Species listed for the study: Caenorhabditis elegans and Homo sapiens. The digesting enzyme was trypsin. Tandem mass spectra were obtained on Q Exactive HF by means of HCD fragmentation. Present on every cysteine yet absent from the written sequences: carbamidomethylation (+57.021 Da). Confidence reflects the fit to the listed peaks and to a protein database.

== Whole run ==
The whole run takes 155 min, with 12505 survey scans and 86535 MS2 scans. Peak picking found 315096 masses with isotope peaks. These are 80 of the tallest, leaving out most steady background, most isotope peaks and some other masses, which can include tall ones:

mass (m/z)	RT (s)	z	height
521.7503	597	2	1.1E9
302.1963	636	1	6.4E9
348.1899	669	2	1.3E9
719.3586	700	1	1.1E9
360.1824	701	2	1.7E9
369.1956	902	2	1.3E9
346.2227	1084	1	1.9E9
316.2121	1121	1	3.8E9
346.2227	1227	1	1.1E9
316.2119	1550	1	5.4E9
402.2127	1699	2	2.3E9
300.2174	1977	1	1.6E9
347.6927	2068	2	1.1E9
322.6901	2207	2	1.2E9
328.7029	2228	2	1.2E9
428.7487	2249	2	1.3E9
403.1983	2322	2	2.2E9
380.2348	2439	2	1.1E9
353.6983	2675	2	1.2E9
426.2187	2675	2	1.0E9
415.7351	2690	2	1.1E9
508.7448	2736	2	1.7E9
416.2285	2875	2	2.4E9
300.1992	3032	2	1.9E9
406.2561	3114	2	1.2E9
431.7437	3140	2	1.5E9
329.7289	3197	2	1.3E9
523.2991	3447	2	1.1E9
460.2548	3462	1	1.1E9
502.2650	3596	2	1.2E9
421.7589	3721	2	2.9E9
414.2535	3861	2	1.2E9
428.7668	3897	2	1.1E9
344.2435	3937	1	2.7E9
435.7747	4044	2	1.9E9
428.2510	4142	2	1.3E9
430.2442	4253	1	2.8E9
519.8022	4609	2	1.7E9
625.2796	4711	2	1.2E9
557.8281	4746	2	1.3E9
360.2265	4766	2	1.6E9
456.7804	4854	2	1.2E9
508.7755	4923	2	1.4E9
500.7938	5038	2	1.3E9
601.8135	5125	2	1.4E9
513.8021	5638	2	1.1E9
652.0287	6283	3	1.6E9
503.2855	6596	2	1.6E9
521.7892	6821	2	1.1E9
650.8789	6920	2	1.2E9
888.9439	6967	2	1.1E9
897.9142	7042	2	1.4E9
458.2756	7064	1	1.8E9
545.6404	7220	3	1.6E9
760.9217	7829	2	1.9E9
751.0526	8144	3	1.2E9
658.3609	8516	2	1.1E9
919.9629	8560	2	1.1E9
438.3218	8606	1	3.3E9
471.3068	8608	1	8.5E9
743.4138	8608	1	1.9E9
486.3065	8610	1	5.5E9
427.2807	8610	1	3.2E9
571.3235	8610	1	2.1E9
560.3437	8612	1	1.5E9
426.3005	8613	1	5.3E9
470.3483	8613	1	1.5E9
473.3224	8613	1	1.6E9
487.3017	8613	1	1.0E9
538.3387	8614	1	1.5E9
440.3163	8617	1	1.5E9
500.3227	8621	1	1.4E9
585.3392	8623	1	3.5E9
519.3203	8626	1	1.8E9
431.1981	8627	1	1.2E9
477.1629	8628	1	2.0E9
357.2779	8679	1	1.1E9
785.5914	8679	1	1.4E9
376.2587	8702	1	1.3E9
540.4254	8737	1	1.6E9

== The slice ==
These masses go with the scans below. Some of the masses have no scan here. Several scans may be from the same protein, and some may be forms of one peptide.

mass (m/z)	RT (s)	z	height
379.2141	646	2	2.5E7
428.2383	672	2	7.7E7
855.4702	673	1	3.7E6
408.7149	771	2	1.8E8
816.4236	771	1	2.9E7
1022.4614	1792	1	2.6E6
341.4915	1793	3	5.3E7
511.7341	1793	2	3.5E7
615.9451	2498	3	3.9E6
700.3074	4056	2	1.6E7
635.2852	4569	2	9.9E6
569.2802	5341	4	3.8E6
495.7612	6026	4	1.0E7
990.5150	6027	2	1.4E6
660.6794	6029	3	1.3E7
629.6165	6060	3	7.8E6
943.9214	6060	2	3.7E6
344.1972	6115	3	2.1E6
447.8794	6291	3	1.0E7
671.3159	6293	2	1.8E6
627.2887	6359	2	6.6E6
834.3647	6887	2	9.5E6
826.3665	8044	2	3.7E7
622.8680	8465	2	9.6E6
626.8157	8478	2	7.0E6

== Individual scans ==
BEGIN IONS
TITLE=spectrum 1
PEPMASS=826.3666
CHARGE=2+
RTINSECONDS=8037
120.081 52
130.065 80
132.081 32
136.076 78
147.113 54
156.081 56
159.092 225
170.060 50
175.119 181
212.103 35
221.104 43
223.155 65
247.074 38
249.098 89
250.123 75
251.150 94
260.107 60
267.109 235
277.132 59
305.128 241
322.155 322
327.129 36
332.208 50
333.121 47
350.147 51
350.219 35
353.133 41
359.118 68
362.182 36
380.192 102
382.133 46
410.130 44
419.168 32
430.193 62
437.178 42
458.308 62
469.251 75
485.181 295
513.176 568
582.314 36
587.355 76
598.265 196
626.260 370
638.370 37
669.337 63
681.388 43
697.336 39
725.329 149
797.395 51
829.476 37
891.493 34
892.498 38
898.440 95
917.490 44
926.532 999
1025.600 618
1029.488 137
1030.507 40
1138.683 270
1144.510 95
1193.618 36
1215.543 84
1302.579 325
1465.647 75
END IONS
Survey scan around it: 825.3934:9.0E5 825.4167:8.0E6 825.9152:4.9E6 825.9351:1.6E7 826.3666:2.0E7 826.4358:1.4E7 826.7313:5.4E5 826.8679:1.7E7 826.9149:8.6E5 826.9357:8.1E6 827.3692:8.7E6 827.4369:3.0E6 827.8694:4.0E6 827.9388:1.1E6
Assigned peaks: 175.119: y1, 469.251: y3, 669.337: y5, 797.395: y6, 898.440: y7, 1029.488: y8, 1144.510: y9, 1215.543: y10, 1302.579: y11, 1465.647: y12, 350.147: b2, 437.178: b3, 419.168: b3-18, 322.155: a2, 430.193: internal-TQAE, 120.081: F immonium, 136.076: Y immonium, 159.092: W immonium
Interpretation: WYSADMTQAEFFR, probability 99%

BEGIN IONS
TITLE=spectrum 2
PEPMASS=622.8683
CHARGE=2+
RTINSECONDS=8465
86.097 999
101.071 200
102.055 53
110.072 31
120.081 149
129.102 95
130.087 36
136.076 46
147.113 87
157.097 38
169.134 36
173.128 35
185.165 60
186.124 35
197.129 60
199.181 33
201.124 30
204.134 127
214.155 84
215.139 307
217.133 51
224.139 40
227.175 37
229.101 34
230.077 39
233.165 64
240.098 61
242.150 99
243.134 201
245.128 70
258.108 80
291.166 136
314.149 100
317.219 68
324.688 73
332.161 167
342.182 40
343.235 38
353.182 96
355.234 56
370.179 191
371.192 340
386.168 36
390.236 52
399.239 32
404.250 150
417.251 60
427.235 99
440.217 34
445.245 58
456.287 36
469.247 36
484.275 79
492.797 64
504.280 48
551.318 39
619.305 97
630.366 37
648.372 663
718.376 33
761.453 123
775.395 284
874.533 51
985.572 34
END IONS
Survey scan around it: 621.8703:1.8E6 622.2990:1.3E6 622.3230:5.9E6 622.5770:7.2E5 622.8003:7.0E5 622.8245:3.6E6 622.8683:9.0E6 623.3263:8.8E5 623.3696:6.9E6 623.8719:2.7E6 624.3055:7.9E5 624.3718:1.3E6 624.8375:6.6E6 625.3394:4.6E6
Assigned peaks: 147.113: y1, 204.134: y2, 317.219: y3, 404.250: y4, 551.318: y5, 648.372: y6, 324.688: y6^2, 761.453: y7, 874.533: y8, 243.134: b2, 371.192: b3, 484.275: b4, 129.102: y1-18, 130.087: y1-17, 186.124: y2-18, 630.366: y6-18, 985.572: y9-17, 492.797: y9-18^2, 353.182: b3-18, 215.139: a2, 173.128: internal-SI-28, 199.181: internal-LI-28, 201.124: internal-SI, 214.155: internal-QL-28, 217.133: internal-PF-28, 227.175: internal-LI, 240.098: internal-EQ-18, 242.150: internal-QL, 245.128: internal-PF, 258.108: internal-EQ, 314.149: internal-PFS-18, 332.161: internal-PFS, 355.234: internal-QLI, 445.245: internal-IPFS, 86.097: L/I immonium, 101.071: Q immonium, 102.055: E immonium, 120.081: F immonium
Interpretation: IEQLIPFSIGK, probability 99%

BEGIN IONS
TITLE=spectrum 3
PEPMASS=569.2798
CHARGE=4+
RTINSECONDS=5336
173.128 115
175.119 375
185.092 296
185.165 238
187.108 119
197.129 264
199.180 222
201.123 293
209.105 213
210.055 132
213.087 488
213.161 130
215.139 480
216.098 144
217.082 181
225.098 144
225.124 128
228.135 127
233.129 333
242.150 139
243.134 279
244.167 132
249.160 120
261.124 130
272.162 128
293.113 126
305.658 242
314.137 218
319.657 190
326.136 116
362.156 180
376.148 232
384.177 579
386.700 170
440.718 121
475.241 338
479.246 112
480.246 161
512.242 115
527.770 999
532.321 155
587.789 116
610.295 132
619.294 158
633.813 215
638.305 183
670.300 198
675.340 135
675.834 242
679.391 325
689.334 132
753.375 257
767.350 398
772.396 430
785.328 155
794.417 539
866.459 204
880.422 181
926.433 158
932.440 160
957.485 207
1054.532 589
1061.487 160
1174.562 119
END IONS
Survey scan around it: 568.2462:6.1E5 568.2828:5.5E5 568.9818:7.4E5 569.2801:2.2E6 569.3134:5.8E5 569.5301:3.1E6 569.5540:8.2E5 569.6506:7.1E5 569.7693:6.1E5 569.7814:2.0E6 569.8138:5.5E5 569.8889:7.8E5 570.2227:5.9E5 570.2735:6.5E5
Assigned peaks: 532.321: y4, 679.391: y5, 794.417: y6, 957.485: y7, 479.246: y7^2, 1054.532: y8, 527.770: y8^2, 633.813: y10^2, 225.098: b2, 362.156: b3, 475.241: b4, 638.305: b5, 319.657: b5^2, 767.350: b6, 384.177: b6^2, 880.422: b7, 440.718: b7^2, 689.334: y11-17^2, 376.148: internal-DPY
Interpretation: HSHLYELQPDPYDFTQRK, probability 99%

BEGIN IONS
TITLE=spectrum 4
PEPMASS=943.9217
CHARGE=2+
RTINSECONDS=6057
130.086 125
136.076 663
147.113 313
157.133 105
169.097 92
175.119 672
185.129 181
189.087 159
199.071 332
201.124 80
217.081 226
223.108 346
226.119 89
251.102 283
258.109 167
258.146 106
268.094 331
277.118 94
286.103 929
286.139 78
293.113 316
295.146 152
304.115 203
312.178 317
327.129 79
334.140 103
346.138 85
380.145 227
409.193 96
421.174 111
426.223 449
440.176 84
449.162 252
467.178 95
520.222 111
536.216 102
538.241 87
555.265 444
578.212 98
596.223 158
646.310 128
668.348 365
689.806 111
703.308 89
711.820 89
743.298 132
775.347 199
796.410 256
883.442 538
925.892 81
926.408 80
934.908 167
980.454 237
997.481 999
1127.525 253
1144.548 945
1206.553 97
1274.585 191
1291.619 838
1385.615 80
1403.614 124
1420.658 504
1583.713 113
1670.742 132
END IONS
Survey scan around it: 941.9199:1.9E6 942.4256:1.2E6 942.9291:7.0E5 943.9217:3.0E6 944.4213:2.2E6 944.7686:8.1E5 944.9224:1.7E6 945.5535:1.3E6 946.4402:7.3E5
Assigned peaks: 175.119: y1, 312.178: y2, 426.223: y3, 555.265: y4, 668.348: y5, 796.410: y6, 883.442: y7, 997.481: y8, 1144.548: y9, 1291.619: y10, 646.310: y10^2, 1420.658: y11, 1583.713: y12, 1670.742: y13, 217.081: b2, 304.115: b3, 467.178: b4, 596.223: b5, 743.298: b6, 295.146: y2-17, 409.193: y3-17, 538.241: y4-17, 980.454: y8-17, 1127.525: y9-17, 1274.585: y10-17, 1403.614: y11-17, 199.071: b2-18, 286.103: b3-18, 449.162: b4-18, 578.212: b5-18, 189.087: a2, 934.908: precursor-18^2, 223.108: internal-SY-28, 251.102: internal-SY, 277.118: internal-EF, 293.113: internal-YE, 380.145: internal-SYE, 136.076: Y immonium
Interpretation: DTSYEFFNSQIENHR, probability 99%

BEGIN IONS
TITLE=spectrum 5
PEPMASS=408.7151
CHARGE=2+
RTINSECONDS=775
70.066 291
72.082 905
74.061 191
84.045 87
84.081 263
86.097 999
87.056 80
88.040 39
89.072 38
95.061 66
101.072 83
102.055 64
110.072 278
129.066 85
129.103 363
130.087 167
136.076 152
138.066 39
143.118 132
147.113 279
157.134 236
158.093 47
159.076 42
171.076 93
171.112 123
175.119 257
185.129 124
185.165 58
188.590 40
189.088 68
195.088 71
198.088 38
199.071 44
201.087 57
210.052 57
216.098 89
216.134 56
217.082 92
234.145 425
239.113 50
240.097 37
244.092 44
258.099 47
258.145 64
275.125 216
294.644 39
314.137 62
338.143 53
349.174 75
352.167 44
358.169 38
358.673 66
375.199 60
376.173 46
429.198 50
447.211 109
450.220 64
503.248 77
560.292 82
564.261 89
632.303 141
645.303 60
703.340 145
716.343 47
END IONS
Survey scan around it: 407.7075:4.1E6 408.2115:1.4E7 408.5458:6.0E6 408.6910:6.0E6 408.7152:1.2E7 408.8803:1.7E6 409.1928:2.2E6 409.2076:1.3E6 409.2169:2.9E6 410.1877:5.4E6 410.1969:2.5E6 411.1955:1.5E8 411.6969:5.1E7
Assigned peaks: 175.119: y1, 375.199: y3, 503.248: y4, 632.303: y5, 703.340: y6, 352.167: y6^2, 185.129: b2, 158.093: y1-17, 358.169: y3-17, 157.134: a2, 84.045: E-18 immonium, 86.097: L/I immonium, 101.072: Q immonium, 102.055: E immonium
Interpretation: LAEQAER, probability 95%

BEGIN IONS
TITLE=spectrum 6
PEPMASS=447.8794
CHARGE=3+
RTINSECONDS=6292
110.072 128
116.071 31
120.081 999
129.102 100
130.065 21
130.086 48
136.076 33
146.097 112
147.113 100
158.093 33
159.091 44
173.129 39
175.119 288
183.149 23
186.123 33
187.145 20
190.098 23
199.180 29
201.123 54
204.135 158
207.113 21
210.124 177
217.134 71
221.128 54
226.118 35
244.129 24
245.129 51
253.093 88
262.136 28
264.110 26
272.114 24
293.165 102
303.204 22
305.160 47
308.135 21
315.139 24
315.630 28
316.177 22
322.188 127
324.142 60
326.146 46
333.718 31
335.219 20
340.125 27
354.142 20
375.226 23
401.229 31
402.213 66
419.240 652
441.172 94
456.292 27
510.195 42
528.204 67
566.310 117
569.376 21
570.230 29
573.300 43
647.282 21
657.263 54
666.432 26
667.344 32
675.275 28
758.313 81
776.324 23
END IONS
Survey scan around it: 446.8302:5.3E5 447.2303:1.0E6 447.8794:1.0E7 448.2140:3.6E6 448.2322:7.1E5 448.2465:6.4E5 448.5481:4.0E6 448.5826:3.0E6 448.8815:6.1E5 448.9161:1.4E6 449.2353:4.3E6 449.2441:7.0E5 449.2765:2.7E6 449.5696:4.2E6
Assigned peaks: 175.119: y1, 322.188: y2, 419.240: y3, 210.124: y3^2, 566.310: y4, 326.146: b3, 441.172: b4, 528.204: b5, 675.275: b6, 776.324: b7, 158.093: y1-17, 305.160: y2-17, 401.229: y3-18, 402.213: y3-17, 308.135: b3-18, 510.195: b5-18, 657.263: b6-18, 758.313: b7-18, 647.282: a6, 217.134: internal-FP-28, 245.129: internal-FP, 253.093: internal-HD, 340.125: internal-HDS, 354.142: internal-THD, 110.072: H immonium, 120.081: F immonium
Interpretation: STHDSFTFPFR, probability 99%

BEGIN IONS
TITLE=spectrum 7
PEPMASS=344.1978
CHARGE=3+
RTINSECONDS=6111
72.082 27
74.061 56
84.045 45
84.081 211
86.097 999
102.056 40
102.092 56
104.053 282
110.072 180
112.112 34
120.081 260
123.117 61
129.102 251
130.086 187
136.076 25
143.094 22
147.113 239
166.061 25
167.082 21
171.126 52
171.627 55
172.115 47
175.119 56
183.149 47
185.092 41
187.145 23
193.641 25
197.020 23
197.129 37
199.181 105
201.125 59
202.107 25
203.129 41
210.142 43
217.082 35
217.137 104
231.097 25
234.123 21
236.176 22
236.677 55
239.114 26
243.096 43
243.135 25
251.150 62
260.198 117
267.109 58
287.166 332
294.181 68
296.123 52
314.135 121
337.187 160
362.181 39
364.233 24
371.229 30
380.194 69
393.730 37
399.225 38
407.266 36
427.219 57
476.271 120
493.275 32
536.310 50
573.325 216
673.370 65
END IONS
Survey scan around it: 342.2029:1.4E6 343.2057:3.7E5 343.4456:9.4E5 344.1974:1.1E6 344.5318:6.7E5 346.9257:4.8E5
Assigned peaks: 147.113: y1, 74.061: y1^2, 294.181: y2, 407.266: y3, 536.310: y4, 673.370: y5, 337.187: y5^2, 393.730: y6^2, 129.102: y1-18, 130.086: y1-17, 217.137: a2, 239.114: internal-HE-28, 243.135: internal-EL, 251.150: internal-LH, 267.109: internal-HE, 362.181: internal-LHE-18, 364.233: internal-LLH, 380.194: internal-LHE, 493.275: internal-LLHE, 84.045: E-18 immonium, 84.081: K-17 immonium, 86.097: L/I immonium, 102.056: E immonium, 104.053: M immonium, 110.072: H immonium, 120.081: F immonium
Interpretation: MLLHELFK, probability 99%

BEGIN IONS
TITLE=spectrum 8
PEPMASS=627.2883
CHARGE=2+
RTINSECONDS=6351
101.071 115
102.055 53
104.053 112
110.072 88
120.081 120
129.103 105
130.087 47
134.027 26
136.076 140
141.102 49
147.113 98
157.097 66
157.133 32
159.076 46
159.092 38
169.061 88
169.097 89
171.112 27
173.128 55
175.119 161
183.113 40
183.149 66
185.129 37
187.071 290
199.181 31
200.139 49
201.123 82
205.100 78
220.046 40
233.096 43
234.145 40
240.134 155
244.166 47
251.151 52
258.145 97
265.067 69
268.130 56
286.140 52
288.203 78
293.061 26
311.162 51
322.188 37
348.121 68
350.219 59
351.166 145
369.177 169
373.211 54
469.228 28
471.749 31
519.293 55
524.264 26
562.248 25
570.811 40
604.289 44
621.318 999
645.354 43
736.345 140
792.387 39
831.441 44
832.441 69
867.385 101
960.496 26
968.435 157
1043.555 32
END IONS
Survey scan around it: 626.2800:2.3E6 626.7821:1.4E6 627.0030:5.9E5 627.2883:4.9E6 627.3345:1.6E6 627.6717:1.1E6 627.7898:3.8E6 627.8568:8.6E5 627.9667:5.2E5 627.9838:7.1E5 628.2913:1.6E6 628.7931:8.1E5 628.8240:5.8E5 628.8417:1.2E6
Assigned peaks: 175.119: y1, 322.188: y2, 524.264: y4, 621.318: y5, 311.162: y5^2, 736.345: y6, 867.385: y7, 968.435: y8, 187.071: b2, 286.140: b3, 604.289: y5-17, 169.061: b2-18, 268.130: b3-18, 369.177: b4-18, 102.055: a1, 159.076: a2, 258.145: a3, 129.103: internal-GV-28, 141.102: internal-PA-28, 157.097: internal-GV, 169.097: internal-PA, 173.128: internal-VT-28, 183.113: internal-VT-18, 201.123: internal-VT, 205.100: internal-TM-28, 233.096: internal-TM, 348.121: internal-TMD, 104.053: M immonium, 120.081: F immonium
Interpretation: EGVTMDPAMFR, probability 99%

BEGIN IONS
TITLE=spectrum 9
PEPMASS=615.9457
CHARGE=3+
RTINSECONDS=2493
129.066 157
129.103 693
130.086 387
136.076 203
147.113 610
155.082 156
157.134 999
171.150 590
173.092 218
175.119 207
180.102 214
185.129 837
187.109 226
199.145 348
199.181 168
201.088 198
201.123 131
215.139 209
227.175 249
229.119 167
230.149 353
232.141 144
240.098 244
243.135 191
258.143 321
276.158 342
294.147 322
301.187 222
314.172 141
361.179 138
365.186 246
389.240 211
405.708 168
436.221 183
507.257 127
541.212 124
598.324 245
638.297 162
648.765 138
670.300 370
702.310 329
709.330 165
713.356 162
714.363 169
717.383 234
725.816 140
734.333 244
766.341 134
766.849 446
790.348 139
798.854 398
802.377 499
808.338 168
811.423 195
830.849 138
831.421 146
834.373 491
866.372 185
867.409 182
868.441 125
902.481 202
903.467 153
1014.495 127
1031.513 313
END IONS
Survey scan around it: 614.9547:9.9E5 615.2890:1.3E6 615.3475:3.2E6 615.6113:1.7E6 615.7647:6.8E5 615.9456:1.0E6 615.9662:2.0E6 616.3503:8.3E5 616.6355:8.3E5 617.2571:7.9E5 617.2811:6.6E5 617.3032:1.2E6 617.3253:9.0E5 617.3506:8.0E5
Assigned peaks: 147.113: y1, 365.186: y3, 436.221: y4, 507.257: y5, 702.310: y12^2, 766.341: y13^2, 830.849: y14^2, 866.372: y15^2, 185.129: b2, 314.172: b3, 129.103: y1-18, 130.086: y1-17, 670.300: y12-64^2, 734.333: y13-64^2, 798.854: y14-64^2, 834.373: y15-64^2, 157.134: a2, 136.076: Y immonium, 766.849: y13^2 13C
Interpretation: LAEQAERYDDM(+15.99)AASMK via the M+1 peak, probability 99%

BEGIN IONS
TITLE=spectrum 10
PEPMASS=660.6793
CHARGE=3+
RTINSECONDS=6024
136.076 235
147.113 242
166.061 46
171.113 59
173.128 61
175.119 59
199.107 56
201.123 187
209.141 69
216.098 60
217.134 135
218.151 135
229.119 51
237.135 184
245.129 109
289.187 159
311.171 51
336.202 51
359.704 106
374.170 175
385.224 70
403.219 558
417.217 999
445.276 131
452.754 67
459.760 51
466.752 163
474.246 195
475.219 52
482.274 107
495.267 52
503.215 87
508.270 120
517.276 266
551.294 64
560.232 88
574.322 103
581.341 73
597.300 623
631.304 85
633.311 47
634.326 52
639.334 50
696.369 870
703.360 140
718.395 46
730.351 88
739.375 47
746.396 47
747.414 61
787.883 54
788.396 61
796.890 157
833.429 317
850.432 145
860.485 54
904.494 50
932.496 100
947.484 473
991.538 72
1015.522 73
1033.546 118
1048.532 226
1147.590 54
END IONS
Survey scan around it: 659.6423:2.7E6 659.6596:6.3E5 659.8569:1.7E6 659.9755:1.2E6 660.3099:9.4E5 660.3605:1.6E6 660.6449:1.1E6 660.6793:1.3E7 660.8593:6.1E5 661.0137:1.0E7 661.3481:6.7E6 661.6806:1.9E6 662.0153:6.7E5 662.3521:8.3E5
Assigned peaks: 147.113: y1, 218.151: y2, 289.187: y3, 445.276: y5, 574.322: y6, 703.360: y7, 850.432: y8, 947.484: y9, 474.246: y9^2, 1048.532: y10, 1147.590: y11, 229.119: b2, 385.224: b3, 482.274: b4, 597.300: b5, 696.369: b6, 833.429: b7, 417.217: b7^2, 932.496: b8, 466.752: b8^2, 1033.546: b9, 517.276: b9^2, 639.334: b11^2, 796.890: b14^2, 634.326: y12-17^2, 508.270: b9-18^2, 787.883: b14-18^2, 201.123: a2, 171.113: internal-VA, 199.107: internal-TP, 209.141: internal-VH-28, 217.134: internal-PF-28, 237.135: internal-VH, 245.129: internal-PF, 336.202: internal-VHV, 374.170: internal-PFE, 475.219: internal-TPFE, 503.215: internal-PFEE, 560.232: internal-PFEEG
Interpretation: DLRPDVHVTPFEEGVAAK, probability 99%

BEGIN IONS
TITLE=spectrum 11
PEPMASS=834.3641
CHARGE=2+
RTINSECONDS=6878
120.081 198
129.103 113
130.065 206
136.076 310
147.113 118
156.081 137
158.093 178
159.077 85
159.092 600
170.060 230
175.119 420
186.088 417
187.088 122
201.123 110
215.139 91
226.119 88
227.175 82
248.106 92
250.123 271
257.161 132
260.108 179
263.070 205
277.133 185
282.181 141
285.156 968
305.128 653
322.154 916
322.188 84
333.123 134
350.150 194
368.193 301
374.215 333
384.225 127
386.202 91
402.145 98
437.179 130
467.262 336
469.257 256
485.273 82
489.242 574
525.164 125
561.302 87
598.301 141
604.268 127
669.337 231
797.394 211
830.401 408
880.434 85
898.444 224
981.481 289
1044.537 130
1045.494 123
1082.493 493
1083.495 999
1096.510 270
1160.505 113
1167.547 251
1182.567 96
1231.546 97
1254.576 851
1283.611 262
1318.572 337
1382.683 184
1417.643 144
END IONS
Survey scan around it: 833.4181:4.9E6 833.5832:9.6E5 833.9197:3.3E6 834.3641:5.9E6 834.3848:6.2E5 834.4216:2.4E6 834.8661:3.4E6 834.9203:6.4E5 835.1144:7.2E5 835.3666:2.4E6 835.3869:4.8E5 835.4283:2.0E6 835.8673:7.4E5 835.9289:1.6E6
Against scan 1, this peptide measures about 16.00 Da heavier. The peaks in common include that scan's b2, b3, y1, y3, y5, y6 and y7. Shifted by that mass: scan 1's y9 to 1160.505, y10 to 1231.546, y11 to 1318.572.
Assigned peaks: 175.119: y1, 322.188: y2, 469.257: y3, 598.301: y4, 669.337: y5, 797.394: y6, 898.444: y7, 1160.505: y9, 1231.546: y10, 1318.572: y11, 350.150: b2, 437.179: b3, 158.093: y1-17, 880.434: y7-18, 981.481: y8-64, 1096.510: y9-64, 1167.547: y10-64, 1254.576: y11-64, 1417.643: y12-64, 322.154: a2, 120.081: F immonium, 136.076: Y immonium, 159.092: W immonium
Interpretation: WYSADM(+15.99)TQAEFFR, probability 99%

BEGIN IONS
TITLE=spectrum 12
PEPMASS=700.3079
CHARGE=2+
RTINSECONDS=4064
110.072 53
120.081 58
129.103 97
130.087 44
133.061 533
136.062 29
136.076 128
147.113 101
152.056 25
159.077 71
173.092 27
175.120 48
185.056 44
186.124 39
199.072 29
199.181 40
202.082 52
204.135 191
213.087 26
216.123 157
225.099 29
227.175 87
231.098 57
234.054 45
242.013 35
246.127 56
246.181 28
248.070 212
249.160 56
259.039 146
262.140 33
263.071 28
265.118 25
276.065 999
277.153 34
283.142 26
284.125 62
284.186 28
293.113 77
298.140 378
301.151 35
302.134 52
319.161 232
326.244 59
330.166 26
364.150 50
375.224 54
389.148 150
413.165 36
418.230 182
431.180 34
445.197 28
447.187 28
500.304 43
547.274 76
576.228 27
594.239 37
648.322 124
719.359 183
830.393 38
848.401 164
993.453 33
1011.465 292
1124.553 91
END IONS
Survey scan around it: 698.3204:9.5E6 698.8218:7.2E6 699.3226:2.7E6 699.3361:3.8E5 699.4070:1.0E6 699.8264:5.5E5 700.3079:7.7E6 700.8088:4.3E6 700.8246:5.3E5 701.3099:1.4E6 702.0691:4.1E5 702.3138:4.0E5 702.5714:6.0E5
Assigned peaks: 147.113: y1, 204.135: y2, 319.161: y3, 418.230: y4, 547.274: y5, 648.322: y6, 719.359: y7, 848.401: y8, 1011.465: y9, 1124.553: y10, 276.065: b2, 389.148: b3, 129.103: y1-18, 130.087: y1-17, 186.124: y2-18, 301.151: y3-18, 302.134: y3-17, 830.393: y8-18, 993.453: y9-18, 248.070: a2, 173.092: internal-AT, 213.087: internal-TE-18, 231.098: internal-TE, 249.160: internal-IY-28, 265.118: internal-YE-28, 277.153: internal-IY, 293.113: internal-YE, 330.166: internal-TEV, 364.150: internal-YEA, 431.180: internal-EATE, 445.197: internal-TEVD, 136.076: Y immonium
Interpretation: DCIYEATEVDGK, probability 99%

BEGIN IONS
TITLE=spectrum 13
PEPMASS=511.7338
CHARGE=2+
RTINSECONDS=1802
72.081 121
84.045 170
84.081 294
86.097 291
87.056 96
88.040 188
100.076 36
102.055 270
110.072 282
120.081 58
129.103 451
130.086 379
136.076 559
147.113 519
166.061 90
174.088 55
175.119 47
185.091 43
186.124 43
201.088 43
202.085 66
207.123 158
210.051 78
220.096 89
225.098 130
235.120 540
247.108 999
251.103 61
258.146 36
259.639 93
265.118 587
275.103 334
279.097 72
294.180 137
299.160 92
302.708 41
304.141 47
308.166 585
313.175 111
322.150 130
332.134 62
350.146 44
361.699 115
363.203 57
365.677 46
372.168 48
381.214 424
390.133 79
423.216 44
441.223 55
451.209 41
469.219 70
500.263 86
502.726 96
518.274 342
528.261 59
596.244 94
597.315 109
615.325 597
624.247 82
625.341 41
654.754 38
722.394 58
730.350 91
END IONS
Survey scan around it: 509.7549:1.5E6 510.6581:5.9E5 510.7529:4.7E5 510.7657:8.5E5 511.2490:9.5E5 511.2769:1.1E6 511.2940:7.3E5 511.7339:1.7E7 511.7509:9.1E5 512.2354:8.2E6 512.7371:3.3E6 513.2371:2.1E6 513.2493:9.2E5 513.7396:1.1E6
Assigned peaks: 147.113: y1, 294.180: y2, 381.214: y3, 518.274: y4, 259.639: y4^2, 615.325: y5, 308.166: y5^2, 730.350: y6, 365.677: y6^2, 129.103: y1-18, 130.086: y1-17, 363.203: y3-18, 500.263: y4-18, 597.315: y5-18, 299.160: y5-18^2, 275.103: b2-18, 390.133: b3-18, 624.247: b5-18, 102.055: a1, 265.118: a2, 502.726: precursor-18^2, 207.123: internal-PH-28, 225.098: internal-HS, 235.120: internal-PH, 251.103: internal-YD-28, 279.097: internal-YD, 304.141: internal-PHS-18, 322.150: internal-PHS, 350.146: internal-DPH, 372.168: internal-HSF, 469.219: internal-PHSF, 84.045: E-18 immonium, 84.081: K-17 immonium, 88.040: D immonium, 110.072: H immonium, 120.081: F immonium, 136.076: Y immonium
Interpretation: EYDPHSFK, probability 99%

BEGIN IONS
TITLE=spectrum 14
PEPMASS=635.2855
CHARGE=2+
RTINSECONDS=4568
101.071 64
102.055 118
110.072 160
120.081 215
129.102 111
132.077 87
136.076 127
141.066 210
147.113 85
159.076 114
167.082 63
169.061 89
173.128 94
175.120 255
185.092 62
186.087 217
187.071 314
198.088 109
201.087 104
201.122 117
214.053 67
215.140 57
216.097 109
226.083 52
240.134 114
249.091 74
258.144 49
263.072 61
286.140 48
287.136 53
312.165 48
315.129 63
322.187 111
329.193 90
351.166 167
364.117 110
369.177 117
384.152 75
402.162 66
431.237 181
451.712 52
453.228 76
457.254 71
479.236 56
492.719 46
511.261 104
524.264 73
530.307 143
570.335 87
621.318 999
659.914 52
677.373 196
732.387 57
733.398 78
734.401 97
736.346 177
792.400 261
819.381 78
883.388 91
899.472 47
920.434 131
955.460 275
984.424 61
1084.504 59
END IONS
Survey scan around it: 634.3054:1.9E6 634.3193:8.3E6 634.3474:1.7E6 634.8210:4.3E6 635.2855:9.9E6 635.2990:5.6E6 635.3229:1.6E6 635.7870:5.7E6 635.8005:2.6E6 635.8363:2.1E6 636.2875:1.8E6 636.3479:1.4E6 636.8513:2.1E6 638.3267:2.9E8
Relative to scan 8, the neutral mass is about 15.99 Da heavier. Recurring here: scan 8's b2, b3, y1, y2, y4, y5 and y6. Shifted by that mass: that scan's y7 to 883.388, y8 to 984.424.
Assigned peaks: 175.120: y1, 322.187: y2, 453.228: y3, 524.264: y4, 621.318: y5, 736.346: y6, 883.388: y7, 984.424: y8, 492.719: y8^2, 187.071: b2, 286.140: b3, 819.381: y7-64, 920.434: y8-64, 169.061: b2-18, 369.177: b4-18, 102.055: a1, 159.076: a2, 258.144: a3, 364.117: internal-TM(+15.99)D, 120.081: F immonium
Interpretation: EGVTM(+15.99)DPAMFR, probability 99%

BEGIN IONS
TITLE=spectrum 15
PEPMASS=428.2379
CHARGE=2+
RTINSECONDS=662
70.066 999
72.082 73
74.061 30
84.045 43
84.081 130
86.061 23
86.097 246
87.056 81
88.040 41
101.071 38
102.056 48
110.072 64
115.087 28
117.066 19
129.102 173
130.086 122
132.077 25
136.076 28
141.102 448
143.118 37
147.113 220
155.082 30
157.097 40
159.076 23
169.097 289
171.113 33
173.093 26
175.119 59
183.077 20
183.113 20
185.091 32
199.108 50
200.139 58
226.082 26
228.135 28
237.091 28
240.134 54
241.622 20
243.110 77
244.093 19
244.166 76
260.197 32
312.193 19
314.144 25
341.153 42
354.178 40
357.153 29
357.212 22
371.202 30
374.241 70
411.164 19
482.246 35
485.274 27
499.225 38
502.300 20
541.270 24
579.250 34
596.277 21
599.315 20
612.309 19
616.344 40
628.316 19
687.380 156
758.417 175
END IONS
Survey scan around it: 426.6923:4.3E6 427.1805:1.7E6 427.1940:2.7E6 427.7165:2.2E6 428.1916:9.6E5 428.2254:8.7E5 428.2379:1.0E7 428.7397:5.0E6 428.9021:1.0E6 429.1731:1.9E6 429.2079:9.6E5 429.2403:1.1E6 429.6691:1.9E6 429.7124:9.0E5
Assigned peaks: 147.113: y1, 260.197: y2, 374.241: y3, 502.300: y4, 616.344: y5, 687.380: y6, 758.417: y7, 169.097: b2, 240.134: b3, 354.178: b4, 596.277: b6, 129.102: y1-18, 130.086: y1-17, 357.212: y3-17, 485.274: y4-17, 599.315: y5-17, 371.202: y7-17^2, 579.250: b6-17, 141.102: a2, 200.139: internal-NI-28, 228.135: internal-NI, 243.110: internal-NQ, 314.144: internal-ANQ, 357.153: internal-NQN, 70.066: P immonium, 84.045: Q-17 immonium, 84.081: K-17 immonium, 86.097: L/I immonium, 87.056: N immonium, 101.071: Q immonium
Interpretation: PAANQNIK, probability 99%

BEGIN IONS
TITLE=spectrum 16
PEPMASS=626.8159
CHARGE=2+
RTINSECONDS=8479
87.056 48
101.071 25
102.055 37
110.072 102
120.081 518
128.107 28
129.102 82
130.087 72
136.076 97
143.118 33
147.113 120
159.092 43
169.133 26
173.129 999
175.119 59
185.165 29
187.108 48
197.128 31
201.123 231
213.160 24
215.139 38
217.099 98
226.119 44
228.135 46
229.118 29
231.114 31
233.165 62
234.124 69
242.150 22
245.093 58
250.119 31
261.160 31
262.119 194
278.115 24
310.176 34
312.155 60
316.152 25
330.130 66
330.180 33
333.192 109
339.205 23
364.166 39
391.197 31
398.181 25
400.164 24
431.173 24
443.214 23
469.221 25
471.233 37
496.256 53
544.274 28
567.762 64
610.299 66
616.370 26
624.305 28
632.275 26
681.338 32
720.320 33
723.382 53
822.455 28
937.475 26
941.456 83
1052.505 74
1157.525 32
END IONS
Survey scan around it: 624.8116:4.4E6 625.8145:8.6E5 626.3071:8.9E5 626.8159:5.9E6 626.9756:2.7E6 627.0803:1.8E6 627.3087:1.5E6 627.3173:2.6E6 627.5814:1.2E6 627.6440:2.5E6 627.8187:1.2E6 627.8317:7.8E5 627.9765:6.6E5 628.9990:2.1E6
Assigned peaks: 147.113: y1, 333.192: y2, 496.256: y3, 610.299: y4, 723.382: y5, 822.455: y6, 937.475: y7, 1052.505: y8, 201.123: b2, 316.152: b3, 431.173: b4, 129.102: y1-18, 130.087: y1-17, 173.129: a2, 185.165: internal-VL-28, 213.160: internal-VL, 228.135: internal-LN, 229.118: internal-LD, 250.119: internal-NY-28, 278.115: internal-NY, 330.130: internal-DDV, 391.197: internal-LNY, 443.214: internal-LDDV, 87.056: N immonium, 136.076: Y immonium, 159.092: W immonium
Interpretation: SLDDVLNYWK, probability 99%

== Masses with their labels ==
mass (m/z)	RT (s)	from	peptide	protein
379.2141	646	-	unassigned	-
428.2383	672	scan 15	PAANQNIK	nuo-6
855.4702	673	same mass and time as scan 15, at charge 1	PAANQNIK	nuo-6
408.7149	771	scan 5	LAEQAER	ftt-2 (or a close relative)
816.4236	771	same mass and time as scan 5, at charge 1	LAEQAER	ftt-2 (or a close relative)
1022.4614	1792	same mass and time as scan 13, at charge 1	EYDPHSFK	nuo-6
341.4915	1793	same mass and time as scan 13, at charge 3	EYDPHSFK	nuo-6
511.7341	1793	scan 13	EYDPHSFK	nuo-6
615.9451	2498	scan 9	LAEQAERYDDM(+15.99)AASMK via the M+1 peak	ftt-2
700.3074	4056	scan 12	DCIYEATEVDGK	spcs-2
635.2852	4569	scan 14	EGVTM(+15.99)DPAMFR	nuo-6
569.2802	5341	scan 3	HSHLYELQPDPYDFTQRK	EKC/KEOPS complex subunit TPRKB (O44566)
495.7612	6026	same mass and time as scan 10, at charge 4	DLRPDVHVTPFEEGVAAK	adr-1
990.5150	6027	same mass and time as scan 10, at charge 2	DLRPDVHVTPFEEGVAAK	adr-1
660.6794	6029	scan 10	DLRPDVHVTPFEEGVAAK	adr-1
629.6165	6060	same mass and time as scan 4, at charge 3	DTSYEFFNSQIENHR	cyp-33c8
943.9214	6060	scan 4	DTSYEFFNSQIENHR	cyp-33c8
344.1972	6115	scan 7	MLLHELFK	adr-1
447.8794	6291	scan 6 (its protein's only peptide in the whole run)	STHDSFTFPFR	Bromo domain-containing protein (O76561) (rests on one peptide)
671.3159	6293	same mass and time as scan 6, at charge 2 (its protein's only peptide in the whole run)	STHDSFTFPFR	Bromo domain-containing protein (O76561) (rests on one peptide)
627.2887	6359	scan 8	EGVTMDPAMFR	nuo-6
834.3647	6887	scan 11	WYSADM(+15.99)TQAEFFR	nuo-6
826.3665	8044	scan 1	WYSADMTQAEFFR	nuo-6
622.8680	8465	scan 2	IEQLIPFSIGK	cyp-33c8
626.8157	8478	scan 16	SLDDVLNYWK	cyp-33c8

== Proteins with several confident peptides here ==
- Scans 1, 8, 11, 13, 14 and 15: 4 peptides of NADH dehydrogenase [ubiquinone] 1 beta subcomplex subunit 4 (nuo-6, Q23098). These scans cover residues 10-17, 72-79 and 82-105 of its 172 residues.
- Scans 2, 4 and 16: 3 peptides of CYtochrome P450 family (cyp-33c8, O02641). These scans cover residues 231-255 and 428-438 of its 494 residues.
- Scans 5 and 9: 2 peptides of 14-3-3-like protein 2 (ftt-2, Q20655). These scans cover residues 14-29 of its 248 residues. 1 of the peptides could also come from a close relative.
- Scans 7 and 10: 2 peptides of A-to-I RNA editing regulator adr-1 (adr-1, Q9U3D6). These scans cover residues 182-189 and 237-254 of its 964 residues.